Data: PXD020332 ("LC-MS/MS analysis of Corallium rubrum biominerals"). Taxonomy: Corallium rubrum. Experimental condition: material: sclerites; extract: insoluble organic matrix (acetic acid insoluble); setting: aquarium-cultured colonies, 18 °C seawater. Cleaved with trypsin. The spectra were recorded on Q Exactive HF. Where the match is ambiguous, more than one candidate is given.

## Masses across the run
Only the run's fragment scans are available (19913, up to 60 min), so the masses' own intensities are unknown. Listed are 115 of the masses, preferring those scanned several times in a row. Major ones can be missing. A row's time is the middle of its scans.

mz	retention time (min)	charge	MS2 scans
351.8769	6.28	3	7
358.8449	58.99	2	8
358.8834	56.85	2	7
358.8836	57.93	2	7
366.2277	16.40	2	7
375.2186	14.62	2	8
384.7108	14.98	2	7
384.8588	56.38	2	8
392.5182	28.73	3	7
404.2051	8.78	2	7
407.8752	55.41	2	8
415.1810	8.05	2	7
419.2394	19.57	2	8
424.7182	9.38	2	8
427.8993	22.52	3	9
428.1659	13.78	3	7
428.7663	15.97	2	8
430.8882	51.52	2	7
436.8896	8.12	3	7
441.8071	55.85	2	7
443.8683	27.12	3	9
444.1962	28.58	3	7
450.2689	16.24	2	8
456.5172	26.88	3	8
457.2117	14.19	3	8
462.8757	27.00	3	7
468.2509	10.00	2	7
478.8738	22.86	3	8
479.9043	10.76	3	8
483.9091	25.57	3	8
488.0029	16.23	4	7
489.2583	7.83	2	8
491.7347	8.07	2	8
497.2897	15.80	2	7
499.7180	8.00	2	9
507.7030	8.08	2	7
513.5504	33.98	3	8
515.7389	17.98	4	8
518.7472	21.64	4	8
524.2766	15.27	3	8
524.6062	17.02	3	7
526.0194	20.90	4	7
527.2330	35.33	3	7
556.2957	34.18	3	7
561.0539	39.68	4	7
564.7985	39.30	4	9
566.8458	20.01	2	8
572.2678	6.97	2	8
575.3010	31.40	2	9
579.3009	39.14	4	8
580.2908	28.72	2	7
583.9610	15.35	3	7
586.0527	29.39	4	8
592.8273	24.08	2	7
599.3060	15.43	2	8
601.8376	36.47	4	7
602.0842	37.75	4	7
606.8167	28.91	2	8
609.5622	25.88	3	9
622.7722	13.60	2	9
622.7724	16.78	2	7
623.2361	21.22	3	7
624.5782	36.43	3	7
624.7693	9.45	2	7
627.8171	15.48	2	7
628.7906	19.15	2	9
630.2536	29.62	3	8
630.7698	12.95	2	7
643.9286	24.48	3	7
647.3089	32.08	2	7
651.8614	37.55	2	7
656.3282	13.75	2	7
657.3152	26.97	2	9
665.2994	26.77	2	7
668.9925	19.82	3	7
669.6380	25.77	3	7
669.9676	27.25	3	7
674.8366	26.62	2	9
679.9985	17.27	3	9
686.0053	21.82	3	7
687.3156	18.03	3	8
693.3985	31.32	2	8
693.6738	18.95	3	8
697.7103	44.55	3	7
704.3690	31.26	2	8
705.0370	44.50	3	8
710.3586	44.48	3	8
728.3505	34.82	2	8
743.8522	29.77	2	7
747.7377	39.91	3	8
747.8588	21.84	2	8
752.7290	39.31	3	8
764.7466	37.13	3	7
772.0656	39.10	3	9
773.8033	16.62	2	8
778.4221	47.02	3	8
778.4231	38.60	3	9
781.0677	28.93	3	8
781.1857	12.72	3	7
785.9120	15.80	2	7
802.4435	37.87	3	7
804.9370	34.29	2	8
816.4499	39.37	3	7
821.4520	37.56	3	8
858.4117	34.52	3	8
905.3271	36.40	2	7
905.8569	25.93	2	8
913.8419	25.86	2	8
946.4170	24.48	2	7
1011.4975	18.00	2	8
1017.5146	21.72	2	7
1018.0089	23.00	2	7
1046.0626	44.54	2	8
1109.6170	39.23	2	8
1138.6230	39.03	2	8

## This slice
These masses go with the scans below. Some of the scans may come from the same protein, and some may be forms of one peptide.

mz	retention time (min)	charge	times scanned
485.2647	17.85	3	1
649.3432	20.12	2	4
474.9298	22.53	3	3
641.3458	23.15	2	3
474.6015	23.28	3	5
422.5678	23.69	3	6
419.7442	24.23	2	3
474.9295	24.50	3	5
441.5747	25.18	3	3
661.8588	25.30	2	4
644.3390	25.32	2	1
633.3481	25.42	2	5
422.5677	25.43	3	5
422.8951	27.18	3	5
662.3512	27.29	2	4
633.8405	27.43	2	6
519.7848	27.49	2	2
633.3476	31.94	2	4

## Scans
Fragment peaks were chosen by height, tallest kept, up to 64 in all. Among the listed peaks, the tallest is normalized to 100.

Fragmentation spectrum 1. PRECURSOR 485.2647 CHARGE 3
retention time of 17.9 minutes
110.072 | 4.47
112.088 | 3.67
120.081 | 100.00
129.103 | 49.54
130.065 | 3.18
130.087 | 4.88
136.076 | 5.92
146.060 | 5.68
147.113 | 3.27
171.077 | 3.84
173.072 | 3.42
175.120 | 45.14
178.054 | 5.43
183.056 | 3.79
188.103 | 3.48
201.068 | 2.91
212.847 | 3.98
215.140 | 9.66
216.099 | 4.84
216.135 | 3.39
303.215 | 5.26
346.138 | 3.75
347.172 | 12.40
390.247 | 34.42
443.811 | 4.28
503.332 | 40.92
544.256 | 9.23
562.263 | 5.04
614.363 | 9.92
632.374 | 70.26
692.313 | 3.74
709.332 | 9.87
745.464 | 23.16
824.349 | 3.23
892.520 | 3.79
Peptide call: KW(diox)NTFIELSKR
Confidence in the match: strong
Source protein: Scleritin (I1VRM5, Corallium rubrum)
Assignments: y1 = 175.120, y2 = 303.215, y3 = 390.247, y4 = 503.332, y5 = 632.374, y6 = 745.464, y7 = 892.520, b2 = 347.172, b4 = 562.263, b5 = 709.332, y5-H2O = 614.363, b4-H2O = 544.256, int(NT-CO) = 188.103, int(NT) = 216.099, int(SK) = 216.135, immonium R-NH3 = 112.088, immonium F = 120.081

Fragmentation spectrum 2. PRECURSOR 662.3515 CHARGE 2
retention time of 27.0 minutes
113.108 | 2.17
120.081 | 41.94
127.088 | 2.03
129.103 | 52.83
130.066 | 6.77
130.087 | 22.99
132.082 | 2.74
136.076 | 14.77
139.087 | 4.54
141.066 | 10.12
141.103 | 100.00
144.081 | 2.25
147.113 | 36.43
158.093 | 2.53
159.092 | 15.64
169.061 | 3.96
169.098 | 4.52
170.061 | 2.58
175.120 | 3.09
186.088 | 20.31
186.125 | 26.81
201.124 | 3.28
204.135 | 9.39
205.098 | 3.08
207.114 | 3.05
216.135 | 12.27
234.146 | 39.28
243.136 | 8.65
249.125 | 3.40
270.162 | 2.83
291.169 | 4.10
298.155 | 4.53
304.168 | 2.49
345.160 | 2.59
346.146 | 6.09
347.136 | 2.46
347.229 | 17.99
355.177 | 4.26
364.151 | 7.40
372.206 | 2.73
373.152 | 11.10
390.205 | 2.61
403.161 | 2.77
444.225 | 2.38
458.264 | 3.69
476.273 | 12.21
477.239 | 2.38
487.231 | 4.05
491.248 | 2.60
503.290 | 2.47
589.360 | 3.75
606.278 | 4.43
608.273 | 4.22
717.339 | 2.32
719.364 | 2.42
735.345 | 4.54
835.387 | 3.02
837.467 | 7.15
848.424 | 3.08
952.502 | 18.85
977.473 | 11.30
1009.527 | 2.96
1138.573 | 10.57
Peptide call: unknown

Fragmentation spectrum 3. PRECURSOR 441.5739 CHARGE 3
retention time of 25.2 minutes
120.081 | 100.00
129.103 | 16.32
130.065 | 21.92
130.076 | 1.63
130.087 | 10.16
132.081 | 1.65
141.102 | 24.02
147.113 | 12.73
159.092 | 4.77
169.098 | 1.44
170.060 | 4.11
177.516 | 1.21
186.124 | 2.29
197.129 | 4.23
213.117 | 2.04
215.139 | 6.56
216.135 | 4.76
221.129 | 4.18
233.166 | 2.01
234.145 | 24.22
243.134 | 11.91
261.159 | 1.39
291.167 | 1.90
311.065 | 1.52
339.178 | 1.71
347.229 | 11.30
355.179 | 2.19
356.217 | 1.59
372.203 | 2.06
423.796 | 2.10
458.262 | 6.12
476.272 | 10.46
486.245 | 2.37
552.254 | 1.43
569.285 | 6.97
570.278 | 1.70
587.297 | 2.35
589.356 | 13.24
Peptide call: (cam)-KWNTFIELSK
Confidence in the match: strong
Source protein: Scleritin (I1VRM5, Corallium rubrum)
Assignments: y1 = 147.113, y2 = 234.145, y3 = 347.229, y4 = 476.272, y5 = 589.356, b1 = 186.124, b2 = 372.203, b3 = 486.245, b4 = 587.297, y1-H2O = 129.103, y1-NH3 = 130.087, y2-H2O = 216.135, y4-H2O = 458.262, b2-NH3 = 355.179, b4-H2O = 569.285, int(IE-CO) = 215.139, int(FI-CO) = 233.166, int(IE) = 243.134, int(FI) = 261.159, int(IEL) = 356.217, immonium F = 120.081, immonium W = 159.092

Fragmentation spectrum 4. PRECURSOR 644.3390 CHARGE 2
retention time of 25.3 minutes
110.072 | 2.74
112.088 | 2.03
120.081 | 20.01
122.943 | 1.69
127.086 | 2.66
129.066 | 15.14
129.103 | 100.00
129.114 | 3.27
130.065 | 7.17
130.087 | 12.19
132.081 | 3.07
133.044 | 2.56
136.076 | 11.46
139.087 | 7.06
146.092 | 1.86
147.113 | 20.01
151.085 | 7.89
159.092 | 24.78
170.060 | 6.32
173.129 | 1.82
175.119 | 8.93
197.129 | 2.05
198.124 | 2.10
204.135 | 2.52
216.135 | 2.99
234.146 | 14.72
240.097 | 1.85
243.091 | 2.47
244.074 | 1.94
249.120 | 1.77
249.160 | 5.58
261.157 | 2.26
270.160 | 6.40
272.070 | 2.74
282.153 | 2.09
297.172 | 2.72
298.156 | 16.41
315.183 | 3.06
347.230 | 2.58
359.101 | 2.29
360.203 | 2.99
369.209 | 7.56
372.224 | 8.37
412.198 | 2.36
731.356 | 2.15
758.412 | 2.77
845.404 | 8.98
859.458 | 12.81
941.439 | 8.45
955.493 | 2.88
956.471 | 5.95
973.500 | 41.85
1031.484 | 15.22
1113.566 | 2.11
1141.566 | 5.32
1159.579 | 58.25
Relative to scan 3, the neutral mass is about 35.04 Da lighter. The peaks in common include that scan's y1, y2 and y3.
Peptide call: KWNTFIELSK with a sodium ion in place of a proton (+21.982 Da); the site is not settled
Confidence in the match: strong
Source protein: Scleritin (I1VRM5, Corallium rubrum)
Assignments: y1 = 147.113, y2 = 234.146, y3 = 347.230, y6 = 758.412, y7 = 859.458, y8 = 973.500, y9 = 1159.579, b2 = 315.183, b9 = 1141.566, y1-H2O = 129.103, y1-NH3 = 130.087, y2-H2O = 216.135, y8-H2O = 955.493, y8-NH3 = 956.471, b2-H2O = 297.172, b2-NH3 = 298.156, b3-NH3 = 412.198, immonium F = 120.081, immonium W = 159.092

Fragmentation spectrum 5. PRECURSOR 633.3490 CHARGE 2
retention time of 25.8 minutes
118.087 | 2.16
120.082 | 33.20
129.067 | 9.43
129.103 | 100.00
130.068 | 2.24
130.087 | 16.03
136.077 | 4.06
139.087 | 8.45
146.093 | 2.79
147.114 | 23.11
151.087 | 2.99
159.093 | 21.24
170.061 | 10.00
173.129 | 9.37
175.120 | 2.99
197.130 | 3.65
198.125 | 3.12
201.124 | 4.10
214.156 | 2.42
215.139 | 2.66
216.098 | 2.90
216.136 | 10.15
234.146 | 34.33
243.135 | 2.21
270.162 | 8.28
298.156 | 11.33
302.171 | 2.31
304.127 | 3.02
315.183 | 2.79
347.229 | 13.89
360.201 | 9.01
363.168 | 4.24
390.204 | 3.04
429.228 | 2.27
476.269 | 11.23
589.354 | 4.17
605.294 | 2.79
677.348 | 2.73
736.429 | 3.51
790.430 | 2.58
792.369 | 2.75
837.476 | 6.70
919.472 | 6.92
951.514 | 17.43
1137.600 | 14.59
Against scan 3, the neutral mass is about 57.02 Da lighter. Recurring here: that scan's y1, y2, y3, y4 and y5. Moved by the same mass: scan 3's b2 to 315.183, b3 to 429.228.
Peptide call: KWNTFIELSK
Confidence in the match: very strong
Source protein: Scleritin (I1VRM5, Corallium rubrum)
Assignments: y1 = 147.114, y2 = 234.146, y3 = 347.229, y4 = 476.269, y5 = 589.354, y6 = 736.429, y7 = 837.476, y8 = 951.514, y9 = 1137.600, b2 = 315.183, b3 = 429.228, b5 = 677.348, b6 = 790.430, b7 = 919.472, y1-H2O = 129.103, y1-NH3 = 130.087, y2-H2O = 216.136, y6-NH3++ = 360.201, b2-NH3 = 298.156, int(LS-CO) = 173.129, int(LS) = 201.124, int(IE-CO) = 215.139, int(NT) = 216.098, int(IE) = 243.135, int(NTF) = 363.168, int(FIE) = 390.204, immonium F = 120.082, immonium W = 159.093

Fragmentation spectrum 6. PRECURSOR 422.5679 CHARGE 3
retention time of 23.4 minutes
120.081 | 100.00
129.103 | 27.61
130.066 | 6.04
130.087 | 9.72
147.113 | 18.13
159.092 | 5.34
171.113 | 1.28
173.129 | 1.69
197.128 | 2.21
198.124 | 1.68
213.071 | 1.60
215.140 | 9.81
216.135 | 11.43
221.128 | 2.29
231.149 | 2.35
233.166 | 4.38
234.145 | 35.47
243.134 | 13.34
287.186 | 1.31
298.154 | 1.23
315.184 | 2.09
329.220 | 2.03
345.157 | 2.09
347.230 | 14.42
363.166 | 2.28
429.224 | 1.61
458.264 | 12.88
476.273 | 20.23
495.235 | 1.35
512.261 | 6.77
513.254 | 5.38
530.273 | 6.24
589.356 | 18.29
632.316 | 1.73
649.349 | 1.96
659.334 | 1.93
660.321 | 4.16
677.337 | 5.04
The same neutral mass as scan 5, in a different charge state, but 2 min earlier. Recurring here: that scan's b2, b3, b5, y1, y2, y3, y4 and y5.
Peptide call: KWNTFIELSK
Confidence in the match: very strong
Source protein: Scleritin (I1VRM5, Corallium rubrum)
Assignments: y1 = 147.113, y2 = 234.145, y3 = 347.230, y4 = 476.273, y5 = 589.356, b2 = 315.184, b3 = 429.224, b4 = 530.273, b5 = 677.337, y1-H2O = 129.103, y1-NH3 = 130.087, y2-H2O = 216.135, y3-H2O = 329.220, y4-H2O = 458.264, b2-NH3 = 298.154, b4-H2O = 512.261, b5-H2O = 659.334, b5-NH3 = 660.321, a2 = 287.186, a5 = 649.349, int(IE-CO) = 215.140, int(IE) = 243.134, int(NTF-H2O) = 345.157, int(NTF) = 363.166, immonium F = 120.081, immonium W = 159.092

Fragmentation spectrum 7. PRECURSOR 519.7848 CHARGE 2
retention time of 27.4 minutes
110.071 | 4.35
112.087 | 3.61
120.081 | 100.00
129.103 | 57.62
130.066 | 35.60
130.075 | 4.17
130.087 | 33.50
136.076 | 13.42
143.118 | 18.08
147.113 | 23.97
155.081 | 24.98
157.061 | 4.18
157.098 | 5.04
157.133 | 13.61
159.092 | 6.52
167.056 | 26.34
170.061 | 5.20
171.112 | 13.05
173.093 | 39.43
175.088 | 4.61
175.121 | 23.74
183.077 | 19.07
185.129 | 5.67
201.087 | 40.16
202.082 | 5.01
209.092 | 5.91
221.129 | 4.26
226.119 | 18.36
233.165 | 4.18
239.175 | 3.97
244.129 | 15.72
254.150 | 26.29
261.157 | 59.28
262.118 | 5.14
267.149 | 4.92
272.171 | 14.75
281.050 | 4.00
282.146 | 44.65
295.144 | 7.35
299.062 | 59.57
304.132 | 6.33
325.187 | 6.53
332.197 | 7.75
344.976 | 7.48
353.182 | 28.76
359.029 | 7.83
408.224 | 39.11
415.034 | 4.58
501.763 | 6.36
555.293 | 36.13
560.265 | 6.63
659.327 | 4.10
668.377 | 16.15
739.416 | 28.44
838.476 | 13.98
Peptide call: EAVALFFNK
Confidence in the match: very strong
Source protein: Scleritin (I1VRM5, Corallium rubrum)
Assignments: y1 = 147.113, y2 = 261.157, y3 = 408.224, y4 = 555.293, y5 = 668.377, y6 = 739.416, y7 = 838.476, b2 = 201.087, y1-H2O = 129.103, y1-NH3 = 130.087, y2-NH3 = 244.129, b2-H2O = 183.077, b3-H2O = 282.146, b4-H2O = 353.182, a2 = 173.093, int(AV-CO) = 143.118, int(AL-CO) = 157.133, int(AV) = 171.112, int(AL) = 185.129, int(FN) = 262.118, int(FF-CO) = 267.149, int(FF) = 295.144, int(ALF) = 332.197, immonium F = 120.081

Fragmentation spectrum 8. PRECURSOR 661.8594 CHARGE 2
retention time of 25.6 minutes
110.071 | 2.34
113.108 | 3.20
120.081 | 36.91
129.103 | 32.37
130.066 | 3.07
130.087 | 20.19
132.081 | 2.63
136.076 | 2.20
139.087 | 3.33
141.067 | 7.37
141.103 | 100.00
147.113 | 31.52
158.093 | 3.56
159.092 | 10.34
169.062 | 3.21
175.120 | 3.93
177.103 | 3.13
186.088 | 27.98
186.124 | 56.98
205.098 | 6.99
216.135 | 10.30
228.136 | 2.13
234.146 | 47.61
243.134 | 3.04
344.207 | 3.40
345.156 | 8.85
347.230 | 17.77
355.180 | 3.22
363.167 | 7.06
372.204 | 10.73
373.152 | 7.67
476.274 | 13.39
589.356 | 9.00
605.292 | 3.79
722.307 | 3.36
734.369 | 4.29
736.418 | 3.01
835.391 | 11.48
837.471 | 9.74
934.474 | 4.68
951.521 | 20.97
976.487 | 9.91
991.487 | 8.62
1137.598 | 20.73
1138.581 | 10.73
The same neutral mass as scan 3, at another charge and at about the same time. Recurring here: scan 3's b1, b2, y1, y2, y3, y4 and y5.
Peptide call: (cam)-KWNTFIELSK
Confidence in the match: strong
Source protein: Scleritin (I1VRM5, Corallium rubrum)
Assignments: y1 = 147.113, y2 = 234.146, y3 = 347.230, y4 = 476.274, y5 = 589.356, y6 = 736.418, y7 = 837.471, y8 = 951.521, y9 = 1137.598, b1 = 186.124, b2 = 372.204, b5 = 734.369, b7 = 976.487, y1-H2O = 129.103, y1-NH3 = 130.087, y2-H2O = 216.135, b2-NH3 = 355.180, a2 = 344.207, int(IE) = 243.134, int(NTF-H2O) = 345.156, int(NTF) = 363.167, immonium F = 120.081, immonium W = 159.092

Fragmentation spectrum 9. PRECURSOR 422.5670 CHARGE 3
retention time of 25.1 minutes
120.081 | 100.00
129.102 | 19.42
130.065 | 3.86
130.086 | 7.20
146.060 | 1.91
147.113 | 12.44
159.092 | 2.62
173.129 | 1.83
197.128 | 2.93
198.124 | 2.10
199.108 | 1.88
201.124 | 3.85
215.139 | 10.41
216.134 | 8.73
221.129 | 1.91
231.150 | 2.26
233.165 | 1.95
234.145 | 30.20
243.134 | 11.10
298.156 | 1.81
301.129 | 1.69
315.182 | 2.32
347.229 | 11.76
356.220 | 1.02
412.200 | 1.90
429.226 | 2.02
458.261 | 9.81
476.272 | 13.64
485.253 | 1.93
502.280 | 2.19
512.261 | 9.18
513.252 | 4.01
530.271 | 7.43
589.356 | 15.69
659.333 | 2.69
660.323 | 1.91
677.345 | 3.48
Same precursor as scan 6, but 2 min later. The peaks in common include that scan's b3, b4, b5, y1, y2, y3, y4 and y5.
Peptide call: KWNTFIELSK
Confidence in the match: very strong
Source protein: Scleritin (I1VRM5, Corallium rubrum)
Assignments: y1 = 147.113, y2 = 234.145, y3 = 347.229, y4 = 476.272, y5 = 589.356, b2 = 315.182, b3 = 429.226, b4 = 530.271, b5 = 677.345, y1-H2O = 129.102, y1-NH3 = 130.086, y2-H2O = 216.134, y4-H2O = 458.261, b2-NH3 = 298.156, b3-NH3 = 412.200, b4-H2O = 512.261, b4-NH3 = 513.252, b5-H2O = 659.333, b5-NH3 = 660.323, a4 = 502.280, int(LS-CO) = 173.129, int(LS) = 201.124, int(IE-CO) = 215.139, int(IE) = 243.134, int(WN) = 301.129, int(IEL) = 356.220, immonium F = 120.081, immonium W = 159.092

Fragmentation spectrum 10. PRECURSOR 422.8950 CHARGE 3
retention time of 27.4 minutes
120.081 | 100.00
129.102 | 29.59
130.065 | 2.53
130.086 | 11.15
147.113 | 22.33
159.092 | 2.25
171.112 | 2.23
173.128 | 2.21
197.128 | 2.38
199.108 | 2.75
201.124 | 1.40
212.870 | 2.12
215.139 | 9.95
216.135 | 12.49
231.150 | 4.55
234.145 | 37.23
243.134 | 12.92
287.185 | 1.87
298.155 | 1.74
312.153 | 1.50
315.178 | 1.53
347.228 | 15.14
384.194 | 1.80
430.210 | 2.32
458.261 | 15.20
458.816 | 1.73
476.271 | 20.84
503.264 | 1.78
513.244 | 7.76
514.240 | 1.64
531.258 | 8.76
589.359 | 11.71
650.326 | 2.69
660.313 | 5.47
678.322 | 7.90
Relative to scan 5, this peptide measures about 0.98 Da heavier. Shared peaks include scan 5's b2, y1, y2, y3, y4 and y5. Shifted by that mass: scan 5's b3 to 430.210, b5 to 678.322.
Peptide call: KWN(deam)TFIELSK
Confidence in the match: very strong
Source protein: Scleritin (I1VRM5, Corallium rubrum)
Assignments: y1 = 147.113, y2 = 234.145, y3 = 347.228, y4 = 476.271, y5 = 589.359, b2 = 315.178, b3 = 430.210, b4 = 531.258, b5 = 678.322, y1-H2O = 129.102, y1-NH3 = 130.086, y2-H2O = 216.135, y4-H2O = 458.261, b2-NH3 = 298.155, b4-H2O = 513.244, b4-NH3 = 514.240, b5-H2O = 660.313, a2 = 287.185, a4 = 503.264, a5 = 650.326, int(LS-CO) = 173.128, int(LS) = 201.124, int(IE-CO) = 215.139, int(IE) = 243.134, immonium F = 120.081, immonium W = 159.092

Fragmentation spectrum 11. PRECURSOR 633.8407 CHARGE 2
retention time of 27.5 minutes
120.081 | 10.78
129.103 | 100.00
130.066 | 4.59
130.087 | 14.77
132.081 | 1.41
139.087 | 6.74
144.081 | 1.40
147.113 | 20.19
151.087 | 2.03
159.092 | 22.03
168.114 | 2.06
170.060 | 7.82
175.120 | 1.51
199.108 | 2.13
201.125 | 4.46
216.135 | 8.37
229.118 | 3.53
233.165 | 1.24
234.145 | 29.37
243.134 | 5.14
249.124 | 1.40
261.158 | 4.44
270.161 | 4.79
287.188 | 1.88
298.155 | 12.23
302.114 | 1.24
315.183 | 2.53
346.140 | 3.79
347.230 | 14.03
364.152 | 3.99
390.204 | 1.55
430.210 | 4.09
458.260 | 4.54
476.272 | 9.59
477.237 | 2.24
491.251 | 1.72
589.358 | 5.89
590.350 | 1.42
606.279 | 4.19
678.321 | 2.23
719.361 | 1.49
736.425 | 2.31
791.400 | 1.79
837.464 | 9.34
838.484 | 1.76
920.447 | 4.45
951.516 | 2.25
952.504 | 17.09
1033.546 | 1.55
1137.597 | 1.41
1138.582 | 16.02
The same neutral mass as scan 10, at another charge and at about the same time. Shared peaks include scan 10's b2, b3, b5, y1, y2, y3, y4 and y5.
Peptide call: KWN(deam)TFIELSK
Confidence in the match: very strong
Source protein: Scleritin (I1VRM5, Corallium rubrum)
Assignments: y1 = 147.113, y2 = 234.145, y3 = 347.230, y4 = 476.272, y5 = 589.358, y6 = 736.425, y7 = 837.464, y8 = 952.504, y9 = 1138.582, b2 = 315.183, b3 = 430.210, b5 = 678.321, b7 = 920.447, b8 = 1033.546, y1-H2O = 129.103, y1-NH3 = 130.087, y2-H2O = 216.135, y4-H2O = 458.260, b2-NH3 = 298.155, a2 = 287.188, int(LS) = 201.125, int(FI-CO) = 233.165, int(IE) = 243.134, int(TF) = 249.124, int(FI) = 261.158, int(WN(deam)) = 302.114, int(N(deam)TF-H2O) = 346.140, int(N(deam)TF) = 364.152, int(FIE) = 390.204, int(N(deam)TFI) = 477.237, int(TFIE) = 491.251, immonium F = 120.081, immonium W = 159.092

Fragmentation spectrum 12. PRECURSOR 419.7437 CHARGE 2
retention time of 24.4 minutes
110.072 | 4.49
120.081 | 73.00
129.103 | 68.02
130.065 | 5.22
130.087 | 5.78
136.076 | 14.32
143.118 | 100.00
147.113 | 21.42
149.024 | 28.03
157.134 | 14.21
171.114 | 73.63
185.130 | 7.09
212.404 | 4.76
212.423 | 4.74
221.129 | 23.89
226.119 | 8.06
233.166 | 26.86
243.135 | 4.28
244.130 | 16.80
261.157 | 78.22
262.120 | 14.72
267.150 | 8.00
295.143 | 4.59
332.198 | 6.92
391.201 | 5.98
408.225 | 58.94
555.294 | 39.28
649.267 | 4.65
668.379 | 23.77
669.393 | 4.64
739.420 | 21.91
Compared with scan 7, this peptide measures about 200.08 Da lighter. The peaks in common include that scan's y1, y2, y3, y4, y5 and y6.
Peptide call: VALFFNK
Confidence in the match: very strong
Source protein: Scleritin (I1VRM5, Corallium rubrum)
Assignments: y1 = 147.113, y2 = 261.157, y3 = 408.225, y4 = 555.294, y5 = 668.379, y6 = 739.420, b2 = 171.114, y1-H2O = 129.103, y1-NH3 = 130.087, y2-NH3 = 244.130, y3-NH3 = 391.201, a2 = 143.118, int(AL-CO) = 157.134, int(AL) = 185.130, int(FN) = 262.120, int(FF-CO) = 267.150, int(FF) = 295.143, int(ALF) = 332.198, immonium F = 120.081

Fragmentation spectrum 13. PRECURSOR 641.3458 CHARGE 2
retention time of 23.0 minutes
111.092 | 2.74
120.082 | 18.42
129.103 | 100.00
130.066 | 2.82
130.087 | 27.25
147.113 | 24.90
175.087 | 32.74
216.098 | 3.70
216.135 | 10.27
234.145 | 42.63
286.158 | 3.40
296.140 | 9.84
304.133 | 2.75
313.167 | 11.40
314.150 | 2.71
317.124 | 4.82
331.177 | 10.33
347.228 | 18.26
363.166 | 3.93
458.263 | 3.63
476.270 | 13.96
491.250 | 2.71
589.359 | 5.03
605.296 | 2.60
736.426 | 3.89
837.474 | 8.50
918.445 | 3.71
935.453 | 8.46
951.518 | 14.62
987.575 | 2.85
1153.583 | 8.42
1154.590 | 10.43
Relative to scan 5, this peptide measures about 15.99 Da heavier. Recurring here: scan 5's y1, y2, y3, y4, y5, y6, y7 and y8. Shifted by that mass: that scan's b2 to 331.177, y9 to 1153.583.
Peptide call: KW(ox)NTFIELSK
Confidence in the match: strong
Source protein: Scleritin (I1VRM5, Corallium rubrum)
Assignments: y1 = 147.113, y2 = 234.145, y3 = 347.228, y4 = 476.270, y5 = 589.359, y6 = 736.426, y7 = 837.474, y8 = 951.518, y9 = 1153.583, b2 = 331.177, y1-H2O = 129.103, y1-NH3 = 130.087, y2-H2O = 216.135, y4-H2O = 458.263, b2-H2O = 313.167, b2-NH3 = 314.150, b7-NH3 = 918.445, int(NT) = 216.098, int(W(ox)N) = 317.124, int(NTF) = 363.166, int(TFIE) = 491.250, immonium F = 120.082, y9 13C = 1154.590

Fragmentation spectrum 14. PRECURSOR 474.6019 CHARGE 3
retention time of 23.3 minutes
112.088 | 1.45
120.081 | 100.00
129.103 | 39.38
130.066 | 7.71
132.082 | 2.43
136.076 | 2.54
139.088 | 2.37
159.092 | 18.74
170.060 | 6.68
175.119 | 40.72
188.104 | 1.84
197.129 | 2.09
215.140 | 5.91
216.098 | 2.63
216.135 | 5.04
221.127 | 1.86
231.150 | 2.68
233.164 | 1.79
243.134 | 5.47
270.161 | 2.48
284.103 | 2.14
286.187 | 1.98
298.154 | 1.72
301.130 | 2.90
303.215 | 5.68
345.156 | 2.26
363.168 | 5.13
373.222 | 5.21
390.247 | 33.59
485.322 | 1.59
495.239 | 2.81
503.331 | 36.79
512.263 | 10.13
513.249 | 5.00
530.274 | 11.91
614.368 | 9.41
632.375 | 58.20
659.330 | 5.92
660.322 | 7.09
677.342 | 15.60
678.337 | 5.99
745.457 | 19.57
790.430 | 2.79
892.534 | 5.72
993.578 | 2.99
Relative to scan 1, this peptide measures about 31.99 Da lighter. Shared peaks include that scan's y1, y2, y3, y4, y5, y6 and y7. Moved by the same mass: scan 1's b4 to 530.274, b5 to 677.342.
Peptide call: KWNTFIELSKR
Confidence in the match: very strong
Source protein: Scleritin (I1VRM5, Corallium rubrum)
Assignments: y1 = 175.119, y2 = 303.215, y3 = 390.247, y4 = 503.331, y5 = 632.375, y6 = 745.457, y7 = 892.534, y8 = 993.578, b4 = 530.274, b5 = 677.342, b6 = 790.430, y2-NH3 = 286.187, y3-NH3 = 373.222, y4-H2O = 485.322, y5-H2O = 614.368, b2-NH3 = 298.154, b4-H2O = 512.263, b4-NH3 = 513.249, b5-H2O = 659.330, b5-NH3 = 660.322, int(NT-CO) = 188.104, int(IE-CO) = 215.140, int(NT) = 216.098, int(SK) = 216.135, int(IE) = 243.134, int(WN) = 301.130, int(NTF-H2O) = 345.156, int(NTF) = 363.168, immonium R-NH3 = 112.088, immonium F = 120.081, immonium W = 159.092

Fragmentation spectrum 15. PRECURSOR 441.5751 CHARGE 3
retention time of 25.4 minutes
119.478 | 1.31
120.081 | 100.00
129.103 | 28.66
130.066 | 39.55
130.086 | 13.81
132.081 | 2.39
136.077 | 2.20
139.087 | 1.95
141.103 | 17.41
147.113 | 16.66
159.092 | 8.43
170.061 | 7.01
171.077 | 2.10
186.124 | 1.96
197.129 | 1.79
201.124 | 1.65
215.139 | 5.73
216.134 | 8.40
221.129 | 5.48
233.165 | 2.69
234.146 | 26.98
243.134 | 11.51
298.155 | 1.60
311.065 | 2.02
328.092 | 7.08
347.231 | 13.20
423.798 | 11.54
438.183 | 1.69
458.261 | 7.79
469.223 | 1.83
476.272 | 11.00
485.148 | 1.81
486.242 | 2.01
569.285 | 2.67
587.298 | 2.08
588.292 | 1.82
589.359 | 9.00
Same neutral mass as scan 8, in a different charge state and at about the same time. Shared peaks include scan 8's b1, y1, y2, y3, y4 and y5.
Peptide call: (cam)-KWNTFIELSK
Confidence in the match: strong
Source protein: Scleritin (I1VRM5, Corallium rubrum)
Assignments: y1 = 147.113, y2 = 234.146, y3 = 347.231, y4 = 476.272, y5 = 589.359, b1 = 186.124, b4 = 587.298, y1-H2O = 129.103, y1-NH3 = 130.086, y2-H2O = 216.134, y4-H2O = 458.261, b3-NH3 = 469.223, b4-H2O = 569.285, int(LS) = 201.124, int(IE-CO) = 215.139, int(IE) = 243.134, immonium F = 120.081, immonium W = 159.092

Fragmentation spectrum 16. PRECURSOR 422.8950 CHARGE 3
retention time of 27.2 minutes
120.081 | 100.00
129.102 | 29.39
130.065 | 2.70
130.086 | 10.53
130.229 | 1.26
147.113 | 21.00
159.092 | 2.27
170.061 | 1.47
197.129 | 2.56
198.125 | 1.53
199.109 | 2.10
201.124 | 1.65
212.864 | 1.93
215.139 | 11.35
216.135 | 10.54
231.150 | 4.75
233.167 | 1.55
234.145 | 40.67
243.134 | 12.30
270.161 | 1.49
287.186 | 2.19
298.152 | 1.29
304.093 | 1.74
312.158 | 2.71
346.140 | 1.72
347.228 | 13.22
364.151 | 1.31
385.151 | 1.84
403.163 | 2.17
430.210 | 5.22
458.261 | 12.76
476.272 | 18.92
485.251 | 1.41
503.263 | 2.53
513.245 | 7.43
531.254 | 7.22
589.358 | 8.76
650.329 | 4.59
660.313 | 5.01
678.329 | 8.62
The same precursor as scan 10 and at about the same time. The peaks in common include that scan's b3, b4, b5, y1, y2, y3, y4 and y5.
Peptide call: KWN(deam)TFIELSK
Confidence in the match: very strong
Source protein: Scleritin (I1VRM5, Corallium rubrum)
Assignments: y1 = 147.113, y2 = 234.145, y3 = 347.228, y4 = 476.272, y5 = 589.358, b3 = 430.210, b4 = 531.254, b5 = 678.329, y1-H2O = 129.102, y1-NH3 = 130.086, y2-H2O = 216.135, y4-H2O = 458.261, b2-NH3 = 298.152, b4-H2O = 513.245, b5-H2O = 660.313, a2 = 287.186, a4 = 503.263, a5 = 650.329, int(LS) = 201.124, int(IE-CO) = 215.139, int(IE) = 243.134, int(N(deam)TF-H2O) = 346.140, int(N(deam)TF) = 364.151, int(WN(deam)T-H2O) = 385.151, int(WN(deam)T) = 403.163, immonium F = 120.081, immonium W = 159.092

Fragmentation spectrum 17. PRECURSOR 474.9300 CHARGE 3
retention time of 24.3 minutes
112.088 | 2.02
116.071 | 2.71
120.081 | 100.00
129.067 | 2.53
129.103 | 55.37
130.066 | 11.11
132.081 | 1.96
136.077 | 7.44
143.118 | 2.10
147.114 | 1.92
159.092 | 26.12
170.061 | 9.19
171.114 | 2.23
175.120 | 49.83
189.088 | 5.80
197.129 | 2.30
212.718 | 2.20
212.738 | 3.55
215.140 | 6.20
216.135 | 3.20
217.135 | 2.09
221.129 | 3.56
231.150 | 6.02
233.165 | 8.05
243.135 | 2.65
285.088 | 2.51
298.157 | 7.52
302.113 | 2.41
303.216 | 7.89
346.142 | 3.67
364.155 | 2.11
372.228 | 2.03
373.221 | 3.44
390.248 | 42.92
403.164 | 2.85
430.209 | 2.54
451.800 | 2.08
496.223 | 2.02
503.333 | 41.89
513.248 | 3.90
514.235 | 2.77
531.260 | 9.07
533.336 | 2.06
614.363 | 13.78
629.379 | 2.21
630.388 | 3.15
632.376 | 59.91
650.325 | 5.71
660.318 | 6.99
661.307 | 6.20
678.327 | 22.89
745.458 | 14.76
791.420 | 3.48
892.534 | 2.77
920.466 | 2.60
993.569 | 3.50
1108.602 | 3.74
Compared with scan 14, this peptide measures about 0.98 Da heavier. Shared peaks include scan 14's y1, y2, y3, y4, y5, y6, y7 and y8. Shifted by that mass: scan 14's b4 to 531.260, b5 to 678.327, b6 to 791.420.
Peptide call: KWN(deam)TFIELSKR
Confidence in the match: very strong
Source protein: Scleritin (I1VRM5, Corallium rubrum)
Assignments: y1 = 175.120, y2 = 303.216, y3 = 390.248, y4 = 503.333, y5 = 632.376, y6 = 745.458, y7 = 892.534, y8 = 993.569, y9 = 1108.602, b3 = 430.209, b4 = 531.260, b5 = 678.327, b6 = 791.420, b7 = 920.466, y3-NH3 = 373.221, y5-H2O = 614.363, b2-NH3 = 298.157, b4-H2O = 513.248, b4-NH3 = 514.235, b5-H2O = 660.318, b5-NH3 = 661.307, int(IE-CO) = 215.140, int(SK) = 216.135, int(IE) = 243.135, int(WN(deam)) = 302.113, int(N(deam)TF-H2O) = 346.142, int(N(deam)TF) = 364.155, int(WN(deam)T) = 403.164, immonium R-NH3 = 112.088, immonium F = 120.081, immonium W = 159.092

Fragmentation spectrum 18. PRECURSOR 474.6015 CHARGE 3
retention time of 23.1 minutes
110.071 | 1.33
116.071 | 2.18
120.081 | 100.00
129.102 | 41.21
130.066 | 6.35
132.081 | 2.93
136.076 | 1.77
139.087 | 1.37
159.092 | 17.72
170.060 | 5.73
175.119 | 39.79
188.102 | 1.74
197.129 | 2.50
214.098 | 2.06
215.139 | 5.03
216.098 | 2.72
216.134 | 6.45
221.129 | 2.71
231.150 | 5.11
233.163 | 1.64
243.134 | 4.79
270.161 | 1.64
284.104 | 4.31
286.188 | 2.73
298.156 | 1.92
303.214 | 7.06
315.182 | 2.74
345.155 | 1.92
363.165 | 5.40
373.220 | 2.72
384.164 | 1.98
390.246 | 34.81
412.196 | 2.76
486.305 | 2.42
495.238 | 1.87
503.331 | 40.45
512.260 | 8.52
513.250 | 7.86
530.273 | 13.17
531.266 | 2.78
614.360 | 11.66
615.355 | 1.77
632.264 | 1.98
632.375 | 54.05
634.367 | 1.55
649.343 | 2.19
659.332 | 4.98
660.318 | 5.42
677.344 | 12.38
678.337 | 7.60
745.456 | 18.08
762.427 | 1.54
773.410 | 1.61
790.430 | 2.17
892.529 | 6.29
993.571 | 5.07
The same precursor as scan 14 and at about the same time. Shared peaks include that scan's y1, y2, y3, y4, y5, y6, y7 and y8.
Peptide call: KWNTFIELSKR
Confidence in the match: very strong
Source protein: Scleritin (I1VRM5, Corallium rubrum)
Assignments: y1 = 175.119, y2 = 303.214, y3 = 390.246, y4 = 503.331, y5 = 632.375, y6 = 745.456, y7 = 892.529, y8 = 993.571, b2 = 315.182, b4 = 530.273, b5 = 677.344, b6 = 790.430, y2-NH3 = 286.188, y3-NH3 = 373.220, y4-NH3 = 486.305, y5-H2O = 614.360, y5-NH3 = 615.355, b2-NH3 = 298.156, b3-NH3 = 412.196, b4-H2O = 512.260, b4-NH3 = 513.250, b5-H2O = 659.332, b5-NH3 = 660.318, b6-NH3 = 773.410, a5 = 649.343, a6 = 762.427, int(NT-CO) = 188.102, int(IE-CO) = 215.139, int(NT) = 216.098, int(SK) = 216.134, int(IE) = 243.134, int(NTF-H2O) = 345.155, int(NTF) = 363.165, immonium F = 120.081, immonium W = 159.092

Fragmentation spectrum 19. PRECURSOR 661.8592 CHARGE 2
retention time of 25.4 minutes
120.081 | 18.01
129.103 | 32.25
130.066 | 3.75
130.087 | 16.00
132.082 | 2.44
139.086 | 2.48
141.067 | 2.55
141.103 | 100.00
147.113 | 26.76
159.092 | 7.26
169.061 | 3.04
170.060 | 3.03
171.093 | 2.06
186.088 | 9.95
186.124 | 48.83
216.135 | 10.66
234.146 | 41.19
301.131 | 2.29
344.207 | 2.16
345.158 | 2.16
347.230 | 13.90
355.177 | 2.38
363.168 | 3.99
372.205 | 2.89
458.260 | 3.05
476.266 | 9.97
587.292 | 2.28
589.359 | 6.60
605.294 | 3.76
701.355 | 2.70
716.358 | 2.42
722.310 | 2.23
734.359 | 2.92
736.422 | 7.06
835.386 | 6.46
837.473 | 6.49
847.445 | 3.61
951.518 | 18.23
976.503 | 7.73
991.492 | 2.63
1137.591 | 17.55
Same neutral mass as scan 15, in a different charge state and at about the same time. Recurring here: that scan's b1, b4, y1, y2, y3, y4 and y5.
Peptide call: (cam)-KWNTFIELSK
Confidence in the match: strong
Source protein: Scleritin (I1VRM5, Corallium rubrum)
Assignments: y1 = 147.113, y2 = 234.146, y3 = 347.230, y4 = 476.266, y5 = 589.359, y6 = 736.422, y7 = 837.473, y8 = 951.518, y9 = 1137.591, b1 = 186.124, b2 = 372.205, b4 = 587.292, b5 = 734.359, b6 = 847.445, b7 = 976.503, y1-H2O = 129.103, y1-NH3 = 130.087, y2-H2O = 216.135, b2-NH3 = 355.177, b5-H2O = 716.358, a2 = 344.207, a3 = 458.260, int(WN) = 301.131, int(NTF-H2O) = 345.158, int(NTF) = 363.168, immonium F = 120.081, immonium W = 159.092

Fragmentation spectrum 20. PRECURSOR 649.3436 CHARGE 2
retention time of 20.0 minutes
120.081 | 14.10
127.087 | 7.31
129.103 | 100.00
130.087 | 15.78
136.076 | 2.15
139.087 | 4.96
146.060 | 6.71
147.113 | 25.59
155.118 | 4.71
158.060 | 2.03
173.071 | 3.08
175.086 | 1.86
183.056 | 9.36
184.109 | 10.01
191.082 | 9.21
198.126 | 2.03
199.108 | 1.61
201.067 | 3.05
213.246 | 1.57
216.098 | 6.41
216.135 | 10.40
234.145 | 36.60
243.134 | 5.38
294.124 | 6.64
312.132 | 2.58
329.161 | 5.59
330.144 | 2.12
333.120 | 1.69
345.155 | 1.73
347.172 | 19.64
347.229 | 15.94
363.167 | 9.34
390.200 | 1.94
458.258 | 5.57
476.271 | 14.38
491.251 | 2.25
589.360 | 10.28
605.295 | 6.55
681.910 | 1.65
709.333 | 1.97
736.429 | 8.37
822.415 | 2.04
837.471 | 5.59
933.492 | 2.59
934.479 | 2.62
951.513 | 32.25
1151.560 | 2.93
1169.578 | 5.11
Relative to scan 3, this peptide measures about 25.03 Da lighter. Shared peaks include scan 3's y1, y2, y3, y4 and y5. Moved by the same mass: scan 3's b2 to 347.172.
Peptide call: KW(diox)NTFIELSK
Confidence in the match: strong
Source protein: Scleritin (I1VRM5, Corallium rubrum)
Assignments: y1 = 147.113, y2 = 234.145, y3 = 347.229, y4 = 476.271, y5 = 589.360, y6 = 736.429, y7 = 837.471, y8 = 951.513, y9 = 1169.578, b2 = 347.172, b5 = 709.333, b6 = 822.415, y1-H2O = 129.103, y1-NH3 = 130.087, y2-H2O = 216.135, y4-H2O = 458.258, y8-NH3 = 934.479, b2-H2O = 329.161, b2-NH3 = 330.144, int(NT) = 216.098, int(IE) = 243.134, int(W(diox)N) = 333.120, int(NTF-H2O) = 345.155, int(NTF) = 363.167, int(FIE) = 390.200, int(TFIE) = 491.251, immonium F = 120.081

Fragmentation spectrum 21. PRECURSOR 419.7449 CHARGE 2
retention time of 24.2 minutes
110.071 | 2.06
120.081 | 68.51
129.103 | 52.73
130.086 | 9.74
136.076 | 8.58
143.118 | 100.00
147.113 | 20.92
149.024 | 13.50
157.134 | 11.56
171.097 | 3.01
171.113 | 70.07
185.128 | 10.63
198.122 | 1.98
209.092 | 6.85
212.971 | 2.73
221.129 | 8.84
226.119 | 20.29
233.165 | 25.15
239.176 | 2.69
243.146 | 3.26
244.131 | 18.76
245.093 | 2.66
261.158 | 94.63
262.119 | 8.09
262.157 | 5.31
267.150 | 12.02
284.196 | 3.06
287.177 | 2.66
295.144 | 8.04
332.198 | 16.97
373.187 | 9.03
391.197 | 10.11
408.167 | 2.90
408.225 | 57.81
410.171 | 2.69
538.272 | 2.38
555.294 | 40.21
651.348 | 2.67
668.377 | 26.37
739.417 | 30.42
The same precursor as scan 12 and at about the same time. Recurring here: scan 12's b2, y1, y2, y3, y4, y5 and y6.
Peptide call: VALFFNK
Confidence in the match: very strong
Source protein: Scleritin (I1VRM5, Corallium rubrum)
Assignments: y1 = 147.113, y2 = 261.158, y3 = 408.225, y4 = 555.294, y5 = 668.377, y6 = 739.417, b2 = 171.113, b3 = 284.196, y1-H2O = 129.103, y1-NH3 = 130.086, y2-H2O = 243.146, y2-NH3 = 244.131, y3-NH3 = 391.197, y4-NH3 = 538.272, y5-NH3 = 651.348, a2 = 143.118, int(AL-CO) = 157.134, int(AL) = 185.128, int(FN) = 262.119, int(FF-CO) = 267.150, int(FF) = 295.144, int(ALF) = 332.198, immonium F = 120.081

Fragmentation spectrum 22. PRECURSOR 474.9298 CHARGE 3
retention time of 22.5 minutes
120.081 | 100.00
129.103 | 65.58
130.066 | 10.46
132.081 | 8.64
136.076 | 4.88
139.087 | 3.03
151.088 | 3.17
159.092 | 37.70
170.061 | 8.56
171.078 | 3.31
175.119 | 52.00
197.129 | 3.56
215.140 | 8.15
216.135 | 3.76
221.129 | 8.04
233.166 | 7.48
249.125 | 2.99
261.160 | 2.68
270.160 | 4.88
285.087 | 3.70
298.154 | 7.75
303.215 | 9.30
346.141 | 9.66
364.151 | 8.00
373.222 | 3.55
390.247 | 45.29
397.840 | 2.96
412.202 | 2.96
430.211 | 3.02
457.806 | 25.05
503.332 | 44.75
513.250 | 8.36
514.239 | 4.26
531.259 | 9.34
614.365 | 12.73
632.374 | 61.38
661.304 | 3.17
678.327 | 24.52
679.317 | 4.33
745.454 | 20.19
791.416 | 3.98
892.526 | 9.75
Same precursor as scan 17, but 2 min earlier. Recurring here: scan 17's b6, y1, y2, y3, y4, y5, y6 and y7.
Peptide call: KWN(deam)TFIELSKR
Confidence in the match: very strong
Source protein: Scleritin (I1VRM5, Corallium rubrum)
Assignments: y1 = 175.119, y2 = 303.215, y3 = 390.247, y4 = 503.332, y5 = 632.374, y6 = 745.454, y7 = 892.526, b3 = 430.211, b4 = 531.259, b5 = 678.327, b6 = 791.416, y3-NH3 = 373.222, y5-H2O = 614.365, b2-NH3 = 298.154, b3-H2O = 412.202, b4-H2O = 513.250, b5-NH3 = 661.304, int(SK) = 216.135, int(TF-CO) = 221.129, int(FI-CO) = 233.166, int(TF) = 249.125, int(FI) = 261.160, int(N(deam)TF-H2O) = 346.141, int(N(deam)TF) = 364.151, immonium F = 120.081, immonium W = 159.092

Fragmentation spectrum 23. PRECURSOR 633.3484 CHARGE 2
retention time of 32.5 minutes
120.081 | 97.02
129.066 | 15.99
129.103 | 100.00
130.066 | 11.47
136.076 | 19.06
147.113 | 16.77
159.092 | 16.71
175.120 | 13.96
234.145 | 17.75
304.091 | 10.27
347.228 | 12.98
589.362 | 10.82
The same neutral mass as scan 6, in a different charge state, but 9 min later. The peaks in common include that scan's y1, y2, y3 and y5.
Peptide call: KWNTFIELSK
Confidence in the match: strong
Source protein: Scleritin (I1VRM5, Corallium rubrum)
Assignments: y1 = 147.113, y2 = 234.145, y3 = 347.228, y5 = 589.362, y1-H2O = 129.103, immonium F = 120.081, immonium W = 159.092

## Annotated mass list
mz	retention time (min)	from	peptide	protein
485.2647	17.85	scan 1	KW(diox)NTFIELSKR	Scleritin (I1VRM5)
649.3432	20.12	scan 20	KW(diox)NTFIELSK	Scleritin (I1VRM5)
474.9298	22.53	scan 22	KWN(deam)TFIELSKR	Scleritin (I1VRM5)
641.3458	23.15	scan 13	KW(ox)NTFIELSK	Scleritin (I1VRM5)
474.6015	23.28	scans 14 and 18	KWNTFIELSKR	Scleritin (I1VRM5)
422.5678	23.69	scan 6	KWNTFIELSK	Scleritin (I1VRM5)
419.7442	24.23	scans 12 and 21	VALFFNK	Scleritin (I1VRM5)
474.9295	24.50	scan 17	KWN(deam)TFIELSKR	Scleritin (I1VRM5)
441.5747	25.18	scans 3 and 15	(cam)-KWNTFIELSK	Scleritin (I1VRM5)
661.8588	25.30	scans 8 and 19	(cam)-KWNTFIELSK	Scleritin (I1VRM5)
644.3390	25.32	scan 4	KWNTFIELSK plus a sodium ion in place of a proton (+21.982 Da), site not determined	Scleritin (I1VRM5)
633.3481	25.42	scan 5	KWNTFIELSK	Scleritin (I1VRM5)
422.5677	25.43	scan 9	KWNTFIELSK	Scleritin (I1VRM5)
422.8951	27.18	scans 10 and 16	KWN(deam)TFIELSK	Scleritin (I1VRM5)
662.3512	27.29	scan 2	no label	-
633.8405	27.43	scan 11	KWN(deam)TFIELSK	Scleritin (I1VRM5)
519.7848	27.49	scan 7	EAVALFFNK	Scleritin (I1VRM5)
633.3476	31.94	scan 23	KWNTFIELSK	Scleritin (I1VRM5)

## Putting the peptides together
- Scans 1, 3, 4, 5, 6, 7, 8, 9, 10, 11, 12, 13, 14, 15, 16, 17, 18, 19, 20, 21, 22 and 23: 4 peptides of Scleritin (I1VRM5, Corallium rubrum). These scans cover residues 48-67 of its 155 residues.